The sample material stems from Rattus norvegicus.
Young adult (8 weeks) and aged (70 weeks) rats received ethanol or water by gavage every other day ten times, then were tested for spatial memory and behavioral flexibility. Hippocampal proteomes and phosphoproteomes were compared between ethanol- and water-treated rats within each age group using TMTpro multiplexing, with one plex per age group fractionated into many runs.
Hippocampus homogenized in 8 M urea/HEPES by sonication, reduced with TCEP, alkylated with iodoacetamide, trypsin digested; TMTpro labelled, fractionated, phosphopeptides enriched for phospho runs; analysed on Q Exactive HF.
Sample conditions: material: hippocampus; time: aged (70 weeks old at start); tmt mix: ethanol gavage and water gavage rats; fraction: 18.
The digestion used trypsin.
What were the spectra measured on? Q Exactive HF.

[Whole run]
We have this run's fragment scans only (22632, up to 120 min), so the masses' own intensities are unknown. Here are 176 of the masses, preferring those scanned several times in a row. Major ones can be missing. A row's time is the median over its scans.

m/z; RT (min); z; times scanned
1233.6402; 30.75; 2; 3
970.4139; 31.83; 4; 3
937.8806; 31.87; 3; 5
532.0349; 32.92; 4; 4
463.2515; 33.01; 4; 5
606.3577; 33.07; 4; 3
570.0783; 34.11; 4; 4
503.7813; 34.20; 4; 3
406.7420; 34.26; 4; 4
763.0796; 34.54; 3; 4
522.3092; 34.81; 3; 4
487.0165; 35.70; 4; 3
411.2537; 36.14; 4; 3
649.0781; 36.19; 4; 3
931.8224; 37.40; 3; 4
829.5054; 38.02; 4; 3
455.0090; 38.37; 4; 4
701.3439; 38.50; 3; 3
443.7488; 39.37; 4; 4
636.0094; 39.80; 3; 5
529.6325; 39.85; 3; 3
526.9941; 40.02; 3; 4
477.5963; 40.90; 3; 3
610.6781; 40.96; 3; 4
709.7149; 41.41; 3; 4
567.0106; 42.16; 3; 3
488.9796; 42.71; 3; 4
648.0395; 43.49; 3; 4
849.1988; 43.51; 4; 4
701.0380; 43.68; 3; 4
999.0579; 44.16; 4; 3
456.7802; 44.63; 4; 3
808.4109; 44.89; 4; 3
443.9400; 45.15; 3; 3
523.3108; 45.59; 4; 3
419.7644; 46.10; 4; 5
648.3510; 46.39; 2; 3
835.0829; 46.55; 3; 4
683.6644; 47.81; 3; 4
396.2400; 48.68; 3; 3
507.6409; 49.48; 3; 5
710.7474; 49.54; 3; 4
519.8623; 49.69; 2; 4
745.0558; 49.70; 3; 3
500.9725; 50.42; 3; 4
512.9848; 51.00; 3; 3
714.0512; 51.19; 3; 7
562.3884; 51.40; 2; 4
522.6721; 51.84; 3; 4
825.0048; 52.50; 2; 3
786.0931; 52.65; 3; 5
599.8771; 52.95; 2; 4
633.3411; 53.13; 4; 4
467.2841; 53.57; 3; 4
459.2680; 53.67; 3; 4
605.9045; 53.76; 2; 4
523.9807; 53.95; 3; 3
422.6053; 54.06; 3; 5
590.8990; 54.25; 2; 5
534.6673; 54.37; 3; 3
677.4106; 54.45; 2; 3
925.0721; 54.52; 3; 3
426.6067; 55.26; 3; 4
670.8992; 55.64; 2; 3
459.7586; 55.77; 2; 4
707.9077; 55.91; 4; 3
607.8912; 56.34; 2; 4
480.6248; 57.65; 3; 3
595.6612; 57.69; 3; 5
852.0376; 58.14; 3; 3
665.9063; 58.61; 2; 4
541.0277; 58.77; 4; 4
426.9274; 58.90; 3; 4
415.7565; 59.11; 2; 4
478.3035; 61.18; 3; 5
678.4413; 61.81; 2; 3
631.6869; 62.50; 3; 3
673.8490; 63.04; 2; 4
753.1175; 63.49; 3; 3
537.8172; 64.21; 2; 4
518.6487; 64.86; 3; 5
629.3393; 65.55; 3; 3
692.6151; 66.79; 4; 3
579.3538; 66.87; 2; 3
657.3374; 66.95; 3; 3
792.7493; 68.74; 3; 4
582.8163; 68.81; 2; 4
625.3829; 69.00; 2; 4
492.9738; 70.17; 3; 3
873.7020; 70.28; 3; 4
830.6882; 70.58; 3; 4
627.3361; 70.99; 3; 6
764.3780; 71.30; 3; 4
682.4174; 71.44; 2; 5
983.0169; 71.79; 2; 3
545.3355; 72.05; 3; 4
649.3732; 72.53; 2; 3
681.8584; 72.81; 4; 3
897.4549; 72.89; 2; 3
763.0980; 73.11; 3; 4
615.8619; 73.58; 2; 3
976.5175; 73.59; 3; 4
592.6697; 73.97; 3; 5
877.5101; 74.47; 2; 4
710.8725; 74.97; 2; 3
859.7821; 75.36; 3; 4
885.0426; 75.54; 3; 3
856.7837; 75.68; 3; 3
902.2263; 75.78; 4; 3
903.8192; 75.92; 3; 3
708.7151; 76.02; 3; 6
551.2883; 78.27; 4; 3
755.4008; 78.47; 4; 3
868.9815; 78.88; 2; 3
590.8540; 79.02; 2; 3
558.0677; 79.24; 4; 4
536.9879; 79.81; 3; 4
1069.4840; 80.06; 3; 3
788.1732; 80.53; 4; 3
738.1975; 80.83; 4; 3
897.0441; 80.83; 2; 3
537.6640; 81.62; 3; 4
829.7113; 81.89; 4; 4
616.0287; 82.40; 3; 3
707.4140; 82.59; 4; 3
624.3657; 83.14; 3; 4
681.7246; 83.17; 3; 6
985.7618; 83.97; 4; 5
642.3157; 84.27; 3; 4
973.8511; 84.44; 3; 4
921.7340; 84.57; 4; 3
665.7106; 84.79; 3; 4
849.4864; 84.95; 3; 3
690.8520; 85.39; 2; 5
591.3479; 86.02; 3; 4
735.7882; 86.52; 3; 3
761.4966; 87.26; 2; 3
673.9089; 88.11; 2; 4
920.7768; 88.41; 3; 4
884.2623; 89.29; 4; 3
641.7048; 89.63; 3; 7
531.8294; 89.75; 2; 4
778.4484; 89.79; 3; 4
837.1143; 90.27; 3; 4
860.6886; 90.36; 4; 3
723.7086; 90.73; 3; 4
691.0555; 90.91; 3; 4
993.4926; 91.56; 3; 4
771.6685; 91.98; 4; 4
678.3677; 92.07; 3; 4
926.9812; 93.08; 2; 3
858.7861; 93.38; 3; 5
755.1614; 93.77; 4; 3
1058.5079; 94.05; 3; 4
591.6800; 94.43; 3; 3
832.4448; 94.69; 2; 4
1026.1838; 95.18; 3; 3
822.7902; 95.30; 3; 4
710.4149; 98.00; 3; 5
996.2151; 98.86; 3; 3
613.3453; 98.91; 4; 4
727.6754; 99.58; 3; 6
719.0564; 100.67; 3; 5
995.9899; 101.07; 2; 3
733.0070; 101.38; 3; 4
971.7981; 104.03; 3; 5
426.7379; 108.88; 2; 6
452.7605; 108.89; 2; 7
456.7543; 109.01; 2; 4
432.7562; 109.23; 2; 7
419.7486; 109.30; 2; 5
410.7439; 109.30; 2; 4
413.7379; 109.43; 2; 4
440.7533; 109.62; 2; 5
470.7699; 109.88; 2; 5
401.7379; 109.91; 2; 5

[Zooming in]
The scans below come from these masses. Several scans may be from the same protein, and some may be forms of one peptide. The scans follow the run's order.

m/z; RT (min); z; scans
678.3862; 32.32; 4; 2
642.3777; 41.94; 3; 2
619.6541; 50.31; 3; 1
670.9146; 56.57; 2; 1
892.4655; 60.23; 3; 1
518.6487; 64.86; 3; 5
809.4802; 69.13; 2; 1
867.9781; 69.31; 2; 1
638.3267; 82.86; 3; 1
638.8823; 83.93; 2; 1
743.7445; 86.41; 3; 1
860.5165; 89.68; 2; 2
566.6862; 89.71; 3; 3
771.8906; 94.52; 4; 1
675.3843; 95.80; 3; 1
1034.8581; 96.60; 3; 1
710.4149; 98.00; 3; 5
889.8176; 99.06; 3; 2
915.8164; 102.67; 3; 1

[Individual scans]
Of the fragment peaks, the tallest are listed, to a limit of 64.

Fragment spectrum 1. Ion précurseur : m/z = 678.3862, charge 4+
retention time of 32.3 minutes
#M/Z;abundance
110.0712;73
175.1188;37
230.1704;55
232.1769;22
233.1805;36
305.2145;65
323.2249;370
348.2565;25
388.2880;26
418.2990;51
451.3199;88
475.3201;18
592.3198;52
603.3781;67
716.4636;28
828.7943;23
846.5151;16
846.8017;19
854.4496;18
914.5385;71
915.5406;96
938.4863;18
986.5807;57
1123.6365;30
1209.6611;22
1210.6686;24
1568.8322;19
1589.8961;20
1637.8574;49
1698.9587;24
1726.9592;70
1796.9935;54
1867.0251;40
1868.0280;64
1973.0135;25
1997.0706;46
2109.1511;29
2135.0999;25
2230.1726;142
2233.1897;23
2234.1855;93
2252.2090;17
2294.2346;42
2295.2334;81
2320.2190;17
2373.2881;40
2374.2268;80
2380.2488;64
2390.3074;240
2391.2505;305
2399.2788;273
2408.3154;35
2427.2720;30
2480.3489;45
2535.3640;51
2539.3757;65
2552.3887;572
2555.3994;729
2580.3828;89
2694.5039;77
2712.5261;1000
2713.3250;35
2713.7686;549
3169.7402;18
Ranked matches: not identified

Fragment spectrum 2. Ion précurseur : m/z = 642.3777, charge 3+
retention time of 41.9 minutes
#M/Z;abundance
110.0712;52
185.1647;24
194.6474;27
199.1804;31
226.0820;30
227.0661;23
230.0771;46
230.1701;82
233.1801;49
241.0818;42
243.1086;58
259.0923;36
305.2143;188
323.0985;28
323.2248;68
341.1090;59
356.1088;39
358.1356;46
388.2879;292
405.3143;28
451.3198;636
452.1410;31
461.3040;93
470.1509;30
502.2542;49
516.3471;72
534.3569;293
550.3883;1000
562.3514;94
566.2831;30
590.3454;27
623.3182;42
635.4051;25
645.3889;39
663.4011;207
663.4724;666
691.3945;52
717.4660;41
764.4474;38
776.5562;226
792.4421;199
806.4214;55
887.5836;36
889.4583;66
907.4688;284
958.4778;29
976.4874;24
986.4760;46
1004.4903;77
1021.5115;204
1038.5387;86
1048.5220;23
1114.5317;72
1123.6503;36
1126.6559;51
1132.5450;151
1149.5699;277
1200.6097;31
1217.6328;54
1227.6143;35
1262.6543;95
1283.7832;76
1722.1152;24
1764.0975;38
Ranked matches:
1. TK[+304.2071]EEDNQLIVK[+304.2071] (99%)
Protein: CD82 antigen (Cd82, O70352)
What each peak is: internal DN = 230.0771 | internal EE-H2O = 241.0818 | internal NQ = 243.1086 | internal EE = 259.0923 | whole tag = 305.2143 | internal DNQ = 358.1356 | y1 = 451.3198 | b6-H2O²⁺ = 502.2542 | b2-H2O = 516.3471 | b2 = 534.3569 | y2 = 550.3883 | internal K[+304.2071]E = 562.3514 | b7-H2O²⁺ = 566.2831 | b8-NH3²⁺ = 623.3182 | a3 = 635.4051 | b3-H2O = 645.3889 | b3 = 663.4011 | y3 = 663.4724 | internal K[+304.2071]EE = 691.3945 | a4 = 764.4474 | y4 = 776.5562 | b4 = 792.4421 | internal K[+304.2071]EED = 806.4214 | y5-NH3 = 887.5836 | b5-H2O = 889.4583 | b5 = 907.4688 | b6-NH3 = 1004.4903 | b6 = 1021.5115 | b7-NH3 = 1132.5450 | b7 = 1149.5699 | b8 = 1262.6543

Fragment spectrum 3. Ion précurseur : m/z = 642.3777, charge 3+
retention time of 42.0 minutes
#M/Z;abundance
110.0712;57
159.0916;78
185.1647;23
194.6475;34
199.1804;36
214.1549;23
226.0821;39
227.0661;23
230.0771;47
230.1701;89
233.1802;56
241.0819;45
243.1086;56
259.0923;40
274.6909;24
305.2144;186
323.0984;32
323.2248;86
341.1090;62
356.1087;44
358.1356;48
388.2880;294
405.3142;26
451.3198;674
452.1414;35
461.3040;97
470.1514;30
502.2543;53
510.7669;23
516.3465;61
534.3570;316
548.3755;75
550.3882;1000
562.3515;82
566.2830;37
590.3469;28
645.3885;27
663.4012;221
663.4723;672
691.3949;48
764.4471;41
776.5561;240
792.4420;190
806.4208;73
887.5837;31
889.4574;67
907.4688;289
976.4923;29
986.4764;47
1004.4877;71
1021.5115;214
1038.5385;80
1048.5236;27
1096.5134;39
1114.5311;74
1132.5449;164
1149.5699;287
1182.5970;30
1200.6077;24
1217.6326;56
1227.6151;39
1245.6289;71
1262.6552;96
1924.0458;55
Same precursor as scan 2 and at about the same time. Shared peaks include that scan's b5, b6, b7, b8, y1, y2, y3 and y4.
Ranked matches:
1. TK[+304.2071]EEDNQLIVK[+304.2071] (99%)
Protein: CD82 antigen (Cd82, O70352)
What each peak is: internal DN = 230.0771 | internal EE-H2O = 241.0819 | internal NQ = 243.1086 | internal EE = 259.0923 | whole tag = 305.2144 | internal DNQ = 358.1356 | y1 = 451.3198 | b6-H2O²⁺ = 502.2543 | b2-H2O = 516.3465 | b2 = 534.3570 | y2 = 550.3882 | internal K[+304.2071]E = 562.3515 | b7-H2O²⁺ = 566.2830 | b3-H2O = 645.3885 | b3 = 663.4012 | y3 = 663.4723 | internal K[+304.2071]EE = 691.3949 | a4 = 764.4471 | y4 = 776.5561 | b4 = 792.4420 | internal K[+304.2071]EED = 806.4208 | y5-NH3 = 887.5837 | b5-H2O = 889.4574 | b5 = 907.4688 | b6-NH3 = 1004.4877 | b6 = 1021.5115 | b7-NH3 = 1132.5449 | b7 = 1149.5699 | b8-NH3 = 1245.6289 | b8 = 1262.6552

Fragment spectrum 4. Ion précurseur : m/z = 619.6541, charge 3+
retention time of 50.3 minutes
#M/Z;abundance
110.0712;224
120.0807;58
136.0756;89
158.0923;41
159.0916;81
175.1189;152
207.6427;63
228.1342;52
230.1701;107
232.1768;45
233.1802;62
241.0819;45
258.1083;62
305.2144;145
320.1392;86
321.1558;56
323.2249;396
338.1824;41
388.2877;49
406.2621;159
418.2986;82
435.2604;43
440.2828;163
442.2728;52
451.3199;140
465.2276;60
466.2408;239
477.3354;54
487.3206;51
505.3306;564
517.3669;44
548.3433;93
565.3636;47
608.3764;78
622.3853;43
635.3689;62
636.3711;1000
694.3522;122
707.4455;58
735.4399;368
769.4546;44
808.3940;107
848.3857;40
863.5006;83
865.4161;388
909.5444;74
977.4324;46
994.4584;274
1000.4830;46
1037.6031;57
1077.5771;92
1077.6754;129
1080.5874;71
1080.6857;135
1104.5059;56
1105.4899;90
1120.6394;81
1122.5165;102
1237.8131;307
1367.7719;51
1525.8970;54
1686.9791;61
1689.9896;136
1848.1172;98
Ranked matches:
1. [+304.2071]-TVMVQEGNVEGAYR (99%)
Protein: Mitochondrial ribosomal protein S21 (Predicted), isoform CRA_a (Mrps21, F7FNX8)
What each peak is: Imm-Y = 136.0756 | y1-NH3 = 158.0923 | y1 = 175.1189 | internal VQ = 228.1342 | internal QE = 258.1083 | whole tag = 305.2144 | y2-NH3 = 321.1558 | y2 = 338.1824 | b1 = 406.2621 | y4 = 466.2408 | a2 = 477.3354 | b2-H2O = 487.3206 | b2 = 505.3306 | a3 = 608.3764 | b3 = 636.3711 | y6 = 694.3522 | a4 = 707.4455 | b4 = 735.4399 | y7 = 808.3940 | y8-NH3 = 848.3857 | b5 = 863.5006 | y8 = 865.4161 | y9-NH3 = 977.4324 | y9 = 994.4584 | y10-H2O = 1104.5059 | y10-NH3 = 1105.4899 | y10 = 1122.5165

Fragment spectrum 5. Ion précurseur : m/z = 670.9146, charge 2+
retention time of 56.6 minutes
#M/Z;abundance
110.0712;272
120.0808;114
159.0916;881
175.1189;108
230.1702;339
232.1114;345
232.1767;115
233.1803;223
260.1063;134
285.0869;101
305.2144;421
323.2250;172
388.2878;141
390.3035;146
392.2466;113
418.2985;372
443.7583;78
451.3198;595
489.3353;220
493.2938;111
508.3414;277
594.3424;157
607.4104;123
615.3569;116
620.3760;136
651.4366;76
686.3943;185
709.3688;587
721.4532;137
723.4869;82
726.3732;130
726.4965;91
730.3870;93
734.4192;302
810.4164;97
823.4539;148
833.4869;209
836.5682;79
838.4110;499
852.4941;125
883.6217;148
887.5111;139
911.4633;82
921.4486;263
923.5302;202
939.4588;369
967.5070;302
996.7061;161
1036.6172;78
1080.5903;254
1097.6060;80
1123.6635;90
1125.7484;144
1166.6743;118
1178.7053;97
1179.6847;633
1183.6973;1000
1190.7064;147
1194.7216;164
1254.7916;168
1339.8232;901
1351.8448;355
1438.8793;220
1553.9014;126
Ranked matches:
1. [+304.2071]-LAMNVGK[+304.2071] (99%)
Protein: Pyruvate kinase PKM (Pkm, P11980)
What each peak is: whole tag = 305.2144 | a1 = 390.3035 | b1 = 418.2985 | y1 = 451.3198 | b2 = 489.3353 | y2 = 508.3414 | y3 = 607.4104 | b3 = 620.3760 | y4 = 721.4532 | b4 = 734.4192 | b5 = 833.4869 | y5 = 852.4941 | y6 = 923.5302

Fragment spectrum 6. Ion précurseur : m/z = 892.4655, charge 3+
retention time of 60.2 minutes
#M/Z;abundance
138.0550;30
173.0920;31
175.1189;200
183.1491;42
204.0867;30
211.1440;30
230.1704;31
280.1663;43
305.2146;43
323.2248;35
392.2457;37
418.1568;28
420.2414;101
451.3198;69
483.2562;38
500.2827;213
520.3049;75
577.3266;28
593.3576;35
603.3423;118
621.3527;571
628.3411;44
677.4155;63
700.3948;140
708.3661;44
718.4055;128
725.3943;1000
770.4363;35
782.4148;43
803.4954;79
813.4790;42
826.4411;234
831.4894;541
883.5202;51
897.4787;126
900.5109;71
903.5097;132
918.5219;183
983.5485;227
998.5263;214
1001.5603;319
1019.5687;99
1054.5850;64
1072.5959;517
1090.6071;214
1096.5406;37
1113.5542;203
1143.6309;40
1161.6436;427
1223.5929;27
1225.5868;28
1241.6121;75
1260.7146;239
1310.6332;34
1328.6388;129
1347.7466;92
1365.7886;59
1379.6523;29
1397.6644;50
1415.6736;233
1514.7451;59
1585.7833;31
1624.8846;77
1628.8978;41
Ranked matches:
1. [+304.2071]-SQTPLSTAAVSSQDTATPGAPLDR (99%)
Protein: a variant or close relative of Regulating synaptic membrane exocytosis protein 1 (Rims1, Q9JIR4)
What each peak is: internal TA = 173.0920 | y1 = 175.1189 | internal PL-CO = 183.1491 | internal PL = 211.1440 | whole tag = 305.2146 | b1 = 392.2457 | internal SSQD = 418.1568 | y4-NH3 = 483.2562 | y4 = 500.2827 | b2 = 520.3049 | a3 = 593.3576 | b3-H2O = 603.3423 | b3 = 621.3527 | y6 = 628.3411 | b4-H2O = 700.3948 | y7-NH3 = 708.3661 | b4 = 718.4055 | y7 = 725.3943 | a5 = 803.4954 | b5-H2O = 813.4790 | y8 = 826.4411 | b5 = 831.4894 | y9 = 897.4787 | b6-H2O = 900.5109 | b6 = 918.5219 | y10 = 998.5263 | b7-H2O = 1001.5603 | b7 = 1019.5687 | b8-H2O = 1072.5959 | b8 = 1090.6071 | y11 = 1113.5542 | b9-H2O = 1143.6309 | b9 = 1161.6436 | y12-H2O = 1223.5929 | y12 = 1241.6121 | b10 = 1260.7146 | y13-H2O = 1310.6332 | y13 = 1328.6388 | b11 = 1347.7466 | y14-H2O = 1397.6644 | y14 = 1415.6736 | y15 = 1514.7451 | y16 = 1585.7833

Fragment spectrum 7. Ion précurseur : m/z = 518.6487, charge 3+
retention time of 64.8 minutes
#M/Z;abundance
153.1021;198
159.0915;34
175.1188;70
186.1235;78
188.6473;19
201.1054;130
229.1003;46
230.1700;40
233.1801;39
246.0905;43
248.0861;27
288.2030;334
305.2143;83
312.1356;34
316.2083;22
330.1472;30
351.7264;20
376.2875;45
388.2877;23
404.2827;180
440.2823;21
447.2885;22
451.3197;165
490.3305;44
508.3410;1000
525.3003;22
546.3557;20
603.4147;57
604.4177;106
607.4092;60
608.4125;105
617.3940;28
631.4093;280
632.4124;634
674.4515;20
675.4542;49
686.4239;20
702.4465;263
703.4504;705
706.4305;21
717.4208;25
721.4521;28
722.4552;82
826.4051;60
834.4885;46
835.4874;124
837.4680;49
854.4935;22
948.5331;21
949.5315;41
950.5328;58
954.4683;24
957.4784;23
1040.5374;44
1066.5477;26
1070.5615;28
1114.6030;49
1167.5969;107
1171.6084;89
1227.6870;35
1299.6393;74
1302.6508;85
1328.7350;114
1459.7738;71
Compared with scan 5, this peptide measures about 213.11 Da heavier. Shared peaks include that scan's y1, y2, y3 and y4. Shifted by that mass: scan 5's b1 to 631.4093 (b3 here), b2 to 702.4465 (b4 here).
Ranked matches:
1. [+304.2071]-VNLAMNVGK[+304.2071] (99%)
Protein: Pyruvate kinase PKM (Pkm, P11980)
What each peak is: whole tag = 305.2143 | a1 = 376.2875 | b1 = 404.2827 | y1 = 451.3197 | a2 = 490.3305 | y2 = 508.3410 | a3 = 603.4147 | y3 = 607.4092 | b3 = 631.4093 | a4 = 674.4515 | b4 = 702.4465 | y4 = 721.4521

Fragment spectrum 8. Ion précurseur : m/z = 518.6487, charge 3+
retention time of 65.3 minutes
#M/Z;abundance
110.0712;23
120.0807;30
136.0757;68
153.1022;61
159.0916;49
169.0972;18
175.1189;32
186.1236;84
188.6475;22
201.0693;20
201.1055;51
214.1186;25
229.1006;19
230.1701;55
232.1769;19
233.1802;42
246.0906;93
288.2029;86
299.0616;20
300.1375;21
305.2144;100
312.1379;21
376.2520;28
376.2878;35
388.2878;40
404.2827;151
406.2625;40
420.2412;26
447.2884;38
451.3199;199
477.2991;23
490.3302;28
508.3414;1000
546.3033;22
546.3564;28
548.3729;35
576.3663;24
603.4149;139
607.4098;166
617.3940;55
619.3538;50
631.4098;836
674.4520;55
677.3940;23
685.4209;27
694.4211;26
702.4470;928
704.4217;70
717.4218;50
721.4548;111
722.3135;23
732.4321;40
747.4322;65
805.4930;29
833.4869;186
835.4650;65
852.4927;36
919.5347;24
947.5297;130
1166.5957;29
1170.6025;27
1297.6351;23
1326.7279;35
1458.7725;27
The same precursor as scan 7. Recurring here: that scan's b1, b3, b4, y1, y2, y3 and y4.
Ranked matches:
1. [+304.2071]-VNLAMNVGK[+304.2071] (99%)
Protein: Pyruvate kinase PKM (Pkm, P11980)
What each peak is: internal NV-CO = 186.1236 | internal NV = 214.1186 | internal MN = 246.0906 | whole tag = 305.2144 | a1 = 376.2878 | b1 = 404.2827 | y1 = 451.3199 | a2 = 490.3302 | y2 = 508.3414 | a3 = 603.4149 | y3 = 607.4098 | b3 = 631.4098 | a4 = 674.4520 | b4-NH3 = 685.4209 | b4 = 702.4470 | y4-NH3 = 704.4217 | y4 = 721.4548 | a5 = 805.4930 | b5 = 833.4869 | y5-NH3 = 835.4650 | y5 = 852.4927 | a6 = 919.5347 | b6 = 947.5297

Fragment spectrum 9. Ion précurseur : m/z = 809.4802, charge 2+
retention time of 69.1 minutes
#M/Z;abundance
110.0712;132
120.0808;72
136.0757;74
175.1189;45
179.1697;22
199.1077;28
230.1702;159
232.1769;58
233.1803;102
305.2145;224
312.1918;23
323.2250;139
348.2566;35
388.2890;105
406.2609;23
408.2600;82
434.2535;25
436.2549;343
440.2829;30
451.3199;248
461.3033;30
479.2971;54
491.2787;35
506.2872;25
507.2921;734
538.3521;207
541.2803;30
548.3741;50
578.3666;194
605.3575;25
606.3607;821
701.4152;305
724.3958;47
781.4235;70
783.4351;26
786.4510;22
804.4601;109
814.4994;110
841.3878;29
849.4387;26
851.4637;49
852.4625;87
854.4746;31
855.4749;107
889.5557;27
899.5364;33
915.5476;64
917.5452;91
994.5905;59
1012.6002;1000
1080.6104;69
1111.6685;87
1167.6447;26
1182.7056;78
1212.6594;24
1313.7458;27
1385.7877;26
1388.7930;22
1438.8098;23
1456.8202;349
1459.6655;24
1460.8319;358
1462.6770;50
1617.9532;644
Ranked matches:
1. [+304.2071]-MAVPTIYSK[+304.2071] (99%)
Protein: Acyl-CoA synthetase family member 3 (Acsf3, D3ZUX7)
What each peak is: Imm-Y = 136.0757 | internal PT = 199.1077 | whole tag = 305.2145 | internal PTI = 312.1918 | a1 = 408.2600 | b1 = 436.2549 | y1 = 451.3199 | a2 = 479.2971 | b2 = 507.2921 | y2 = 538.3521 | a3 = 578.3666 | b3 = 606.3607 | y3 = 701.4152 | b5-H2O = 786.4510 | b5 = 804.4601 | y4 = 814.4994 | a6 = 889.5557 | b6-H2O = 899.5364 | y5 = 915.5476 | b6 = 917.5452 | y6-H2O = 994.5905 | y6 = 1012.6002 | b7 = 1080.6104 | y7 = 1111.6685 | b8 = 1167.6447 | y8 = 1182.7056 | p = 1617.9532

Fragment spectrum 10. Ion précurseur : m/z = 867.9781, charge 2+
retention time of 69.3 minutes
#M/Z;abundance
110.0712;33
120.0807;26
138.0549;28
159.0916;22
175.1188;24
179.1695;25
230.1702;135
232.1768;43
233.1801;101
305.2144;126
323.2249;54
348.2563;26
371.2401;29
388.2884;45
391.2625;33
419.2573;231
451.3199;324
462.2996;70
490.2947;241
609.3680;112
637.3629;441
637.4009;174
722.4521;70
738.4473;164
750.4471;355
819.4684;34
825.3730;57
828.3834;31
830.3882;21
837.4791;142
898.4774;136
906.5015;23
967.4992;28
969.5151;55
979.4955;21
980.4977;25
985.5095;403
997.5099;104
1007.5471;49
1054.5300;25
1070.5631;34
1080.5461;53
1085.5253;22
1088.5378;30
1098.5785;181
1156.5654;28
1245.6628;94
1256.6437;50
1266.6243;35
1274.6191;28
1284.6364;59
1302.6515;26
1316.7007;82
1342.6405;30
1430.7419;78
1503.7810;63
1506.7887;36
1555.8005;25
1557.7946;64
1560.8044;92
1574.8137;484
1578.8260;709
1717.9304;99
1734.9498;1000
Ranked matches:
1. [+304.2071]-NAFISC[+57.0215]TWK[+304.2071] (99%)
Protein: Exocyst complex component 1 (Exoc1, A0A8I5ZLJ5)
What each peak is: Imm-F = 120.0807 | Imm-W = 159.0916 | whole tag = 305.2144 | a1 = 391.2625 | b1 = 419.2573 | y1 = 451.3199 | a2 = 462.2996 | b2 = 490.2947 | a3 = 609.3680 | b3 = 637.3629 | y2 = 637.4009 | a4 = 722.4521 | y3 = 738.4473 | b4 = 750.4471 | b5-H2O = 819.4684 | b5 = 837.4791 | y4 = 898.4774 | y5-H2O = 967.4992 | a6 = 969.5151 | b6-H2O = 979.4955 | b6-H2O iso1 = 980.4977 | y5 = 985.5095 | b6 = 997.5099 | b7-H2O = 1080.5461 | y7 = 1245.6628 | a8 = 1256.6437 | b8-H2O = 1266.6243 | b8 = 1284.6364 | y8 = 1316.7007 | p = 1734.9498

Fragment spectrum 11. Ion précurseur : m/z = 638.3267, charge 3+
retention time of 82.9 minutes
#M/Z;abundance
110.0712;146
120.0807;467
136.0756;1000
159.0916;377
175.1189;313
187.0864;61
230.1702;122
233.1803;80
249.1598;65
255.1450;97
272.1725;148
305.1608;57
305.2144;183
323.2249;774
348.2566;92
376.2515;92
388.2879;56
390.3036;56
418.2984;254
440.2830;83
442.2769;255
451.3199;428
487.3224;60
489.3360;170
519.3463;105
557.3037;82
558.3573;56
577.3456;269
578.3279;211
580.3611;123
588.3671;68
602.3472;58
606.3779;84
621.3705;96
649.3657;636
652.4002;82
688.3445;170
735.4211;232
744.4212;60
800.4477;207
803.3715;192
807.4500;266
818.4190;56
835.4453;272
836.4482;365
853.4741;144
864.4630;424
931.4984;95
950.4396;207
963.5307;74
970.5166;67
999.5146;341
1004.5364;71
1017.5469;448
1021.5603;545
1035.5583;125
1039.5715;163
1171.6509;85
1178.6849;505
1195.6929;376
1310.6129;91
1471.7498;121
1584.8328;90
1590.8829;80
Ranked matches:
1. [+304.2071]-LTSEEVFDMDGIPR (99%)
Protein: Serine/threonine-protein phosphatase 2B catalytic subunit beta isoform (Ppp3cb, P20651)
What each peak is: Imm-F = 120.0807 | y1 = 175.1189 | y2-NH3 = 255.1450 | y2 = 272.1725 | whole tag = 305.2144 | a1 = 390.3036 | b1 = 418.2984 | y4 = 442.2769 | b2 = 519.3463 | y5 = 557.3037 | b3-H2O = 588.3671 | b3 = 606.3779 | y6 = 688.3445 | b4 = 735.4211 | y7 = 803.3715 | b5 = 864.4630 | y8 = 950.4396 | b6 = 963.5307

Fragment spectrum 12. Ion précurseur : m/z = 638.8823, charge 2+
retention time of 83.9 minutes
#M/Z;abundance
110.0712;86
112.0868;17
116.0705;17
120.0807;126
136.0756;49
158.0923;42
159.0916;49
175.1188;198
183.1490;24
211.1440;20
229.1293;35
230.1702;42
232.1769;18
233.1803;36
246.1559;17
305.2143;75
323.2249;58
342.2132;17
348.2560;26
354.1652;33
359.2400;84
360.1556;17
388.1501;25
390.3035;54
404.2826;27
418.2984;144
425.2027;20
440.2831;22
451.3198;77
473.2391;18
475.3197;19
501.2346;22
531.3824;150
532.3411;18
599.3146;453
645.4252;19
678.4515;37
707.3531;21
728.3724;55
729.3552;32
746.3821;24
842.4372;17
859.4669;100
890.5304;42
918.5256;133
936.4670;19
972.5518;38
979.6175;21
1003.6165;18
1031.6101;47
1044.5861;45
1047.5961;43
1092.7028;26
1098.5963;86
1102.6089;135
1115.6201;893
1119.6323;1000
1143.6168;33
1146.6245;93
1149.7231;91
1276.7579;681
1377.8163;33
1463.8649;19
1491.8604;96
Ranked matches:
1. [+304.2071]-LLFE[-18.0106]ELAR (45%)
2. [+304.2071]-LLFEE[-18.0106]LAR (45%)
Protein: Pyruvate kinase PKM (Pkm, P11980)
What each peak is for the first candidate: Imm-R-NH3 = 112.0868 | Imm-F = 120.0807 | y1-NH3 = 158.0923 | y1 = 175.1188 | y2-NH3 = 229.1293 | y2 = 246.1559 | whole tag = 305.2143 | y3-NH3 = 342.2132 | internal E[-18.0106]EL = 354.1652 | y3 = 359.2400 | internal FE[-18.0106]E = 388.1501 | a1 = 390.3035 | b1 = 418.2984 | internal E[-18.0106]ELA = 425.2027 | internal LFE[-18.0106]E = 501.2346 | b2 = 531.3824 | y5 = 599.3146 | b3 = 678.4515 | y6-H2O = 728.3724 | y6-NH3 = 729.3552 | y6 = 746.3821 | y7-NH3 = 842.4372 | y7 = 859.4669 | a5 = 890.5304 | b5 = 918.5256 | a6 = 1003.6165 | b6 = 1031.6101 | p = 1276.7579

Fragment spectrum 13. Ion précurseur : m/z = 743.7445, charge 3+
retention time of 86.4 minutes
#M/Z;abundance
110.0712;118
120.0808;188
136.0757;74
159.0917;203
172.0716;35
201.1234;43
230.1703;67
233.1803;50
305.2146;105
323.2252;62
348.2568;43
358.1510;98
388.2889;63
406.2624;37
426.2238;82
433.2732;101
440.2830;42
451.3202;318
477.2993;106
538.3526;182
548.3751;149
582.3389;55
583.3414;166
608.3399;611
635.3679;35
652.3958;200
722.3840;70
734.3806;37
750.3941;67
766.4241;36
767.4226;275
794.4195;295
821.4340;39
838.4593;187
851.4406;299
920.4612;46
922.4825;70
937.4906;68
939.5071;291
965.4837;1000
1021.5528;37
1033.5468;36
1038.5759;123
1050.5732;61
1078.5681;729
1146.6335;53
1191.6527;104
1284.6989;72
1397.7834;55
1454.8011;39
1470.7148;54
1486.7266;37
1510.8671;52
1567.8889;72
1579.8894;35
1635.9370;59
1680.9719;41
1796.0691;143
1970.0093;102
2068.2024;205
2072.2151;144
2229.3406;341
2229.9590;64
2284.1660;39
Ranked matches:
1. [+304.2071]-TAMWGNLLVTADNSK[+304.2071] (99%)
Protein: Sodium-driven chloride bicarbonate exchanger (Slc4a10, Q80ZA5)
What each peak is: Imm-W = 159.0917 | internal GN = 172.0716 | internal VT = 201.1234 | whole tag = 305.2146 | internal WGN = 358.1510 | b1 = 406.2624 | y1 = 451.3202 | b2 = 477.2993 | y2 = 538.3526 | b3 = 608.3399 | y3-NH3 = 635.3679 | y3 = 652.3958 | y4-NH3 = 750.3941 | a4 = 766.4241 | y4 = 767.4226 | b4 = 794.4195 | y5-NH3 = 821.4340 | y5 = 838.4593 | b5 = 851.4406 | y6-NH3 = 922.4825 | a6 = 937.4906 | y6 = 939.5071 | b6 = 965.4837 | y7-NH3 = 1021.5528 | y7 = 1038.5759 | a7 = 1050.5732 | b7 = 1078.5681 | b8 = 1191.6527

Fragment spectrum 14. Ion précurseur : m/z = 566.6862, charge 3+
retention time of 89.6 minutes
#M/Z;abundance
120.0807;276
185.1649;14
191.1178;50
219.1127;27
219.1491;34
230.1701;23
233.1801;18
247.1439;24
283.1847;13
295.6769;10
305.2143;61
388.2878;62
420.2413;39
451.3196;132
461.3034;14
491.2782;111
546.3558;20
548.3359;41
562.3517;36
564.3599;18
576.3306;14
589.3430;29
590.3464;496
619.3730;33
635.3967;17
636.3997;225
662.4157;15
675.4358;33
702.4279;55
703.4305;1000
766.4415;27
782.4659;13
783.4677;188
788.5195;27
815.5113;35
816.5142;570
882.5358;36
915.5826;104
Ranked matches:
1. [+304.2071]-DAVLLVFANK[+304.2071] (99%)
Protein: ADP-ribosylation factor 1 (Arf1, P84079) (or a close relative)
What each peak is: Imm-F = 120.0807 | internal FA-CO = 191.1178 | internal FA = 219.1127 | internal VF-CO = 219.1491 | internal VF = 247.1439 | y2²⁺ = 283.1847 | whole tag = 305.2143 | b1 = 420.2413 | y1 = 451.3196 | b2 = 491.2782 | y2-NH3 = 548.3359 | a3 = 562.3517 | b3 = 590.3464 | y3-NH3 = 619.3730 | y3 = 636.3997 | a4 = 675.4358 | b4 = 703.4305 | y4-NH3 = 766.4415 | y4 = 783.4677 | a5 = 788.5195 | b5 = 816.5142 | y5 = 882.5358 | b6 = 915.5826

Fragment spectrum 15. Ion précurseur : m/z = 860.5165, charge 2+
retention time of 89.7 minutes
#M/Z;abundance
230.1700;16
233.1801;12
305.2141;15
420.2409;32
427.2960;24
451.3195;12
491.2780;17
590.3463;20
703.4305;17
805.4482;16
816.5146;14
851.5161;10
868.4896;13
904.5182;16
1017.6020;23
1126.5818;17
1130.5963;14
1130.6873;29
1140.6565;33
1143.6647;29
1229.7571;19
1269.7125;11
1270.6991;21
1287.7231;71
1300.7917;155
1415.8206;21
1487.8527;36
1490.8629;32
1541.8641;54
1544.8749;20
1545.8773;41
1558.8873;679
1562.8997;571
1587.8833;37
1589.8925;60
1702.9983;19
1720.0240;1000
Ranked matches: unassigned

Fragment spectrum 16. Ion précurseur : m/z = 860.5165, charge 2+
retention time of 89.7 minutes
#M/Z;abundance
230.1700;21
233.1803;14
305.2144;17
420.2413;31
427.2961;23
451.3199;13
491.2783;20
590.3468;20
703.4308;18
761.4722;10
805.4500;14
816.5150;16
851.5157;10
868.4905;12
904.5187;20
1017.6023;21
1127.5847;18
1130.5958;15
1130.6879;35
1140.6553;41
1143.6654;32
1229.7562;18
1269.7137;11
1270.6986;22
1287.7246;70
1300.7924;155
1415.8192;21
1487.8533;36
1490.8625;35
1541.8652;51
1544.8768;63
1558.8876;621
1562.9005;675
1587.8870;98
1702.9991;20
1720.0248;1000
Ranked matches: unassigned

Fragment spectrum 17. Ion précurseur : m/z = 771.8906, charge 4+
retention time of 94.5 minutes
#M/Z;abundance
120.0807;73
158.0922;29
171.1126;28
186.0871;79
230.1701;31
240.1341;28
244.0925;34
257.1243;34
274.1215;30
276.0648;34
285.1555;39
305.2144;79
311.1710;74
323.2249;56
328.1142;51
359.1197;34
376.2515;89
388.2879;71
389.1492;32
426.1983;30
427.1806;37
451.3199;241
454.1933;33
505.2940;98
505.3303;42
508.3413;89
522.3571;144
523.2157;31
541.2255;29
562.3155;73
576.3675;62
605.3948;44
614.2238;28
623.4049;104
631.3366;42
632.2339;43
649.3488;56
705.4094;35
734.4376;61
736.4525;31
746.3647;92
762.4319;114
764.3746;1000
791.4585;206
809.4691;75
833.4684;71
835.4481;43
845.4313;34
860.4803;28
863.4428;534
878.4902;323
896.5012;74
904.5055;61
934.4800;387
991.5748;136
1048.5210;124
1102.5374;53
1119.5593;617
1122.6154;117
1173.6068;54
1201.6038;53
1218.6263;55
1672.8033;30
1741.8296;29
Ranked matches: no confident match

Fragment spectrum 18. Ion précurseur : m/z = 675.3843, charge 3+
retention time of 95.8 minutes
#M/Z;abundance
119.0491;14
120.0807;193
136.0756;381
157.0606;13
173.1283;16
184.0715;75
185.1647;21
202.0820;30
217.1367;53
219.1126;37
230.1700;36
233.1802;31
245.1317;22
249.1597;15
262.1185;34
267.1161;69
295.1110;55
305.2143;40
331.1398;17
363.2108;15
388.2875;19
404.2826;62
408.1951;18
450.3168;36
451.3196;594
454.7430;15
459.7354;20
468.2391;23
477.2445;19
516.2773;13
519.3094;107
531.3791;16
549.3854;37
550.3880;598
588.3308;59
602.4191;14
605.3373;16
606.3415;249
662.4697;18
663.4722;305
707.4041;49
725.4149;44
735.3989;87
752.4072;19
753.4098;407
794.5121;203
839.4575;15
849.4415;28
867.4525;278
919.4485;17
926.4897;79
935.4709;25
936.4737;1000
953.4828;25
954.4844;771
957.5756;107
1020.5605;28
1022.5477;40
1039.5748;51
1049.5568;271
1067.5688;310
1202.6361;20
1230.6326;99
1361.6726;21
Ranked matches:
1. [+304.2071]-VDSFNSLYMLVK[+304.2071] (99%)
Protein: Exocyst complex component 1 (Exoc1, A0A8I5ZLJ5)
What each peak is: Imm-F = 120.0807 | Imm-Y = 136.0756 | internal NS-H2O = 184.0715 | internal NS = 202.0820 | internal ML-CO = 217.1367 | internal ML = 245.1317 | internal FN = 262.1185 | internal YM-CO = 267.1161 | internal YM = 295.1110 | whole tag = 305.2143 | b1 = 404.2826 | internal LYM = 408.1951 | y1 = 451.3196 | b2 = 519.3094 | y2 = 550.3880 | b3-H2O = 588.3308 | b3 = 606.3415 | y3 = 663.4722 | a4 = 725.4149 | b4-H2O = 735.3989 | b4 = 753.4098 | y4 = 794.5121 | a5 = 839.4575 | b5-H2O = 849.4415 | b5 = 867.4525 | a6 = 926.4897 | b6-H2O = 936.4737 | b6 = 954.4844 | y5 = 957.5756 | a7 = 1039.5748 | b7-H2O = 1049.5568 | b7 = 1067.5688 | a8 = 1202.6361 | b8 = 1230.6326 | b9 = 1361.6726

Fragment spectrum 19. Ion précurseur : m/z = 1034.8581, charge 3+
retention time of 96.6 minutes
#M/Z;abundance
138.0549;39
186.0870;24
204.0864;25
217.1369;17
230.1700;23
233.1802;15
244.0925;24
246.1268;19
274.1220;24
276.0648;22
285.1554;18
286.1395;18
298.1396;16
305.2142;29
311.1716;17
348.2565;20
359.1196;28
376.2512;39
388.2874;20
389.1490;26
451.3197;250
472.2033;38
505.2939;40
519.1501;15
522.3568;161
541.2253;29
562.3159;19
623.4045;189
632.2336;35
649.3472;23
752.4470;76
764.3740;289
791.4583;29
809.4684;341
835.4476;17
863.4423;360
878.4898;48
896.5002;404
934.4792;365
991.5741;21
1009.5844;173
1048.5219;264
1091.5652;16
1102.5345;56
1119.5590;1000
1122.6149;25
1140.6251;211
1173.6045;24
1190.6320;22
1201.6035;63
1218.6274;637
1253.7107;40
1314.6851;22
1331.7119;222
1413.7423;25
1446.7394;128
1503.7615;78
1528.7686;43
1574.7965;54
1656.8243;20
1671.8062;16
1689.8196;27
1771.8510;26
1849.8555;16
Ranked matches:
1. [+304.2071]-AEGSDVANAVLDGADC[+57.0215]IMLSGETAK[+304.2071] (99%)
Protein: Pyruvate kinase PKM (Pkm, P11980)
What each peak is: internal AN = 186.0870 | internal DGA = 244.0925 | internal C[+57.0215]I-CO = 246.1268 | internal C[+57.0215]I = 274.1220 | internal DC[+57.0215] = 276.0648 | internal VAN = 285.1554 | internal DVA = 286.1395 | whole tag = 305.2142 | a1 = 348.2565 | internal DGAD = 359.1196 | b1 = 376.2512 | internal DC[+57.0215]I = 389.1490 | y1 = 451.3197 | b2 = 505.2939 | y2 = 522.3568 | b3 = 562.3159 | y3 = 623.4045 | b4 = 649.3472 | y4 = 752.4470 | b5 = 764.3740 | y5-H2O = 791.4583 | y5 = 809.4684 | a6 = 835.4476 | b6 = 863.4423 | y6-H2O = 878.4898 | y6 = 896.5002 | b7 = 934.4792 | y7-H2O = 991.5741 | y7 = 1009.5844 | b8 = 1048.5219 | a9 = 1091.5652 | b9-NH3 = 1102.5345 | b9 = 1119.5590 | y8-H2O = 1122.6149 | y8 = 1140.6251 | a10 = 1190.6320 | b10-NH3 = 1201.6035 | b10 = 1218.6274 | y9 = 1253.7107 | b11-NH3 = 1314.6851 | b11 = 1331.7119 | y10 = 1413.7423 | b12 = 1446.7394 | b13 = 1503.7615 | y11 = 1528.7686 | b14 = 1574.7965 | y13 = 1656.8243 | b15-H2O = 1671.8062 | b15 = 1689.8196 | y14 = 1771.8510 | b16 = 1849.8555

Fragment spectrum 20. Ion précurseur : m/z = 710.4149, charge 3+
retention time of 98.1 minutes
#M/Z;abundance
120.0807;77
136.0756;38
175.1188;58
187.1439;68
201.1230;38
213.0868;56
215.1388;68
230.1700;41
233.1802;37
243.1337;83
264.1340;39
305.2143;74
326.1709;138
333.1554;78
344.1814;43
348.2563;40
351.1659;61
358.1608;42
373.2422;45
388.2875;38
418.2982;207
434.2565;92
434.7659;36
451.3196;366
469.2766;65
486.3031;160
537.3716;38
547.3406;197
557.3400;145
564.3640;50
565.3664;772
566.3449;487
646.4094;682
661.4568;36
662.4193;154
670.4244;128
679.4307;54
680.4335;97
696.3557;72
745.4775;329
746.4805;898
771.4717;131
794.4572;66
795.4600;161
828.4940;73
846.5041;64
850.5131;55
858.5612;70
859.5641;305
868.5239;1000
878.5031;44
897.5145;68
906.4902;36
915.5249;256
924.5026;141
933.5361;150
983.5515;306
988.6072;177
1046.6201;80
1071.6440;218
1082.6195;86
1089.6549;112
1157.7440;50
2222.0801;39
Ranked matches:
1. [+304.2071]-LFPPSSLVDPTLAPLTR as its M+1 isotope (99%)
Protein: Regulating synaptic membrane exocytosis protein 1 (Rims1, Q9JIR4) (or a close relative)
What each peak is: Imm-F = 120.0807 | y1 = 175.1188 | internal TL-CO = 187.1439 | internal SL = 201.1230 | internal DP = 213.0868 | internal TL = 215.1388 | whole tag = 305.2143 | b1 = 418.2982 | y8²⁺ = 434.7659 | y4-NH3 = 469.2766 | y4 = 486.3031 | a2 = 537.3716 | y5 = 557.3400 | b2 = 565.3664 | b3 = 662.4193 | y6 = 670.4244 | y7 = 771.4717 | b5-H2O = 828.4940 | b5 = 846.5041 | y8-H2O = 850.5131 | y8 = 868.5239 | b6-H2O = 915.5249 | b6 = 933.5361 | y9 = 983.5515 | b7 = 1046.6201 | y10 = 1082.6195

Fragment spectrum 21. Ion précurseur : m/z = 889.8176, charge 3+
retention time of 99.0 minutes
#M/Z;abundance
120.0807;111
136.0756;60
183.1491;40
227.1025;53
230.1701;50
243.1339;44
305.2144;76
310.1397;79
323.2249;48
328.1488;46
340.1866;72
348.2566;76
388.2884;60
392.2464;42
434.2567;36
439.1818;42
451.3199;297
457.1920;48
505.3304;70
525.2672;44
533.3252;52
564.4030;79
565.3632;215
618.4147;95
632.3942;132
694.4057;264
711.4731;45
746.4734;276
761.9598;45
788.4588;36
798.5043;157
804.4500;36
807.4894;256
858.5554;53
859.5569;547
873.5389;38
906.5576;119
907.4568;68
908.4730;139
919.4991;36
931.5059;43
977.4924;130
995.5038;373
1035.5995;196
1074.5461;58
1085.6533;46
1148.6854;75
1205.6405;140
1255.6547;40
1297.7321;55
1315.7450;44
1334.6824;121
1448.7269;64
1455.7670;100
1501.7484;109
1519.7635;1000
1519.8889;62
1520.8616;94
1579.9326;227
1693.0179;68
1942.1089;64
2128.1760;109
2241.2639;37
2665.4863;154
Ranked matches:
1. [+304.2071]-EVVEM[+15.9949]SPLENAIEVLENK[+304.2071] (99%)
Protein: Dedicator of cytokinesis protein 4 (Dock4, A0A8I5ZNR8)
What each peak is: internal LE = 243.1339 | whole tag = 305.2144 | internal PLE = 340.1866 | b1 = 434.2567 | y1 = 451.3199 | a2 = 505.3304 | internal PLENA = 525.2672 | b2 = 533.3252 | y2 = 565.3632 | b3 = 632.3942 | y3 = 694.4057 | y4 = 807.4894 | y5 = 906.5576 | b5 = 908.4730 | b6-CH4SO = 931.5059 | b6-H2O = 977.4924 | b6 = 995.5038 | y6 = 1035.5995 | b7-H2O = 1074.5461 | y7 = 1148.6854 | b8 = 1205.6405 | y9-H2O = 1315.7450 | b9 = 1334.6824 | b10 = 1448.7269 | b11-CH4SO = 1455.7670 | b11-H2O = 1501.7484 | b11 = 1519.7635

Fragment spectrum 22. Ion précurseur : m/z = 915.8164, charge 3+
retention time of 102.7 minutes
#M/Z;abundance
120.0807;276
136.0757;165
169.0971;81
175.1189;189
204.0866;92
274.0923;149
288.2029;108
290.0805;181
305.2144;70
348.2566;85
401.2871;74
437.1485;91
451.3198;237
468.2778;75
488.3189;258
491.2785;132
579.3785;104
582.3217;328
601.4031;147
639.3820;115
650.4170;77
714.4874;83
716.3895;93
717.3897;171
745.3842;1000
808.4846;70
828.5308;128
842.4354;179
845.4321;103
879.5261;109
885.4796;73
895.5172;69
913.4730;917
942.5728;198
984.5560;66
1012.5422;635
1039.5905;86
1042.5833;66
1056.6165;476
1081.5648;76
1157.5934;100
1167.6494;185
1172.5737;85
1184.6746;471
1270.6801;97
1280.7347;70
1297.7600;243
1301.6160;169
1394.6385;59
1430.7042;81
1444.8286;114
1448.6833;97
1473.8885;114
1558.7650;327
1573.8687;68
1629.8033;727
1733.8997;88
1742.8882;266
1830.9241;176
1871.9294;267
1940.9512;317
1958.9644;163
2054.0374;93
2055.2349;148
Ranked matches:
1. [+304.2071]-YNYPAVC[+57.0215]EFLQNNNLLSIIR (99%)
Protein: Serine/threonine-protein phosphatase 2B catalytic subunit beta isoform (Ppp3cb, P20651)
What each peak is: Imm-F = 120.0807 | Imm-Y = 136.0757 | internal PA = 169.0971 | y1 = 175.1189 | y2 = 288.2029 | internal C[+57.0215]E = 290.0805 | whole tag = 305.2144 | y3 = 401.2871 | internal C[+57.0215]EF = 437.1485 | b1 = 468.2778 | y4 = 488.3189 | b2 = 582.3217 | y5 = 601.4031 | y6 = 714.4874 | a3 = 717.3897 | b3 = 745.3842 | y7 = 828.5308 | b4 = 842.4354 | a5 = 885.4796 | b5 = 913.4730 | y8 = 942.5728 | b6 = 1012.5422 | y9-NH3 = 1039.5905 | y9 = 1056.6165 | y10-NH3 = 1167.6494 | b7 = 1172.5737 | y10 = 1184.6746 | y11-NH3 = 1280.7347 | y11 = 1297.7600 | b8 = 1301.6160 | y12 = 1444.8286 | b9 = 1448.6833 | y13 = 1573.8687 | y14 = 1733.8997

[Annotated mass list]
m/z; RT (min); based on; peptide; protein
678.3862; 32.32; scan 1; unknown; -
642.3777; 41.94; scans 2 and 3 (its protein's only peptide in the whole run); TK[+304.2071]EEDNQLIVK[+304.2071]; Cd82 (rests on one peptide)
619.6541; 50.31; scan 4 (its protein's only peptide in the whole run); [+304.2071]-TVMVQEGNVEGAYR; Mrps21 (rests on one peptide)
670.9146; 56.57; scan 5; [+304.2071]-LAMNVGK[+304.2071]; Pkm
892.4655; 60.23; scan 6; [+304.2071]-SQTPLSTAAVSSQDTATPGAPLDR; a variant or close relative of Rims1
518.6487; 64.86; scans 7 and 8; [+304.2071]-VNLAMNVGK[+304.2071]; Pkm
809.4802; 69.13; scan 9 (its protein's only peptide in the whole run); [+304.2071]-MAVPTIYSK[+304.2071]; Acsf3 (rests on one peptide)
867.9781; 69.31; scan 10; [+304.2071]-NAFISC[+57.0215]TWK[+304.2071]; Exoc1
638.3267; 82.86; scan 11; [+304.2071]-LTSEEVFDMDGIPR; Ppp3cb
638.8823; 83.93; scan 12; [+304.2071]-LLFE[-18.0106]ELAR (site uncertain); Pkm
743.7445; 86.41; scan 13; [+304.2071]-TAMWGNLLVTADNSK[+304.2071]; Slc4a10
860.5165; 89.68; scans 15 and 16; unknown; -
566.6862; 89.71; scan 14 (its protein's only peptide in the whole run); [+304.2071]-DAVLLVFANK[+304.2071]; Arf1 (or a close relative) (rests on one peptide)
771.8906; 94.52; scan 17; unknown; -
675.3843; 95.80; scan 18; [+304.2071]-VDSFNSLYMLVK[+304.2071]; Exoc1
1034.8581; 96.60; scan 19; [+304.2071]-AEGSDVANAVLDGADC[+57.0215]IMLSGETAK[+304.2071]; Pkm
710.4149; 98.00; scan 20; [+304.2071]-LFPPSSLVDPTLAPLTR as its M+1 isotope; Rims1 (or a close relative)
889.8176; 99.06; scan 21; [+304.2071]-EVVEM[+15.9949]SPLENAIEVLENK[+304.2071]; Dock4
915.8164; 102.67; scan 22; [+304.2071]-YNYPAVC[+57.0215]EFLQNNNLLSIIR; Ppp3cb

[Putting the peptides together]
- Scans 5, 7, 8, 12 and 19: 4 peptides of Pyruvate kinase PKM (Pkm, P11980). These scans cover residues 343-367, 393-400 and 490-498 of its 531 residues.
- Scans 6 and 20: 2 peptides of Regulating synaptic membrane exocytosis protein 1 (Rims1, Q9JIR4) or of its close relatives.
- Scans 10 and 18: 2 peptides of Exocyst complex component 1 (Exoc1, A0A8I5ZLJ5). These scans cover residues 109-117 and 629-640 of its 919 residues.
- Scans 11 and 22: 2 peptides of Serine/threonine-protein phosphatase 2B catalytic subunit beta isoform (Ppp3cb, P20651). These scans cover residues 38-51 and 269-288 of its 525 residues.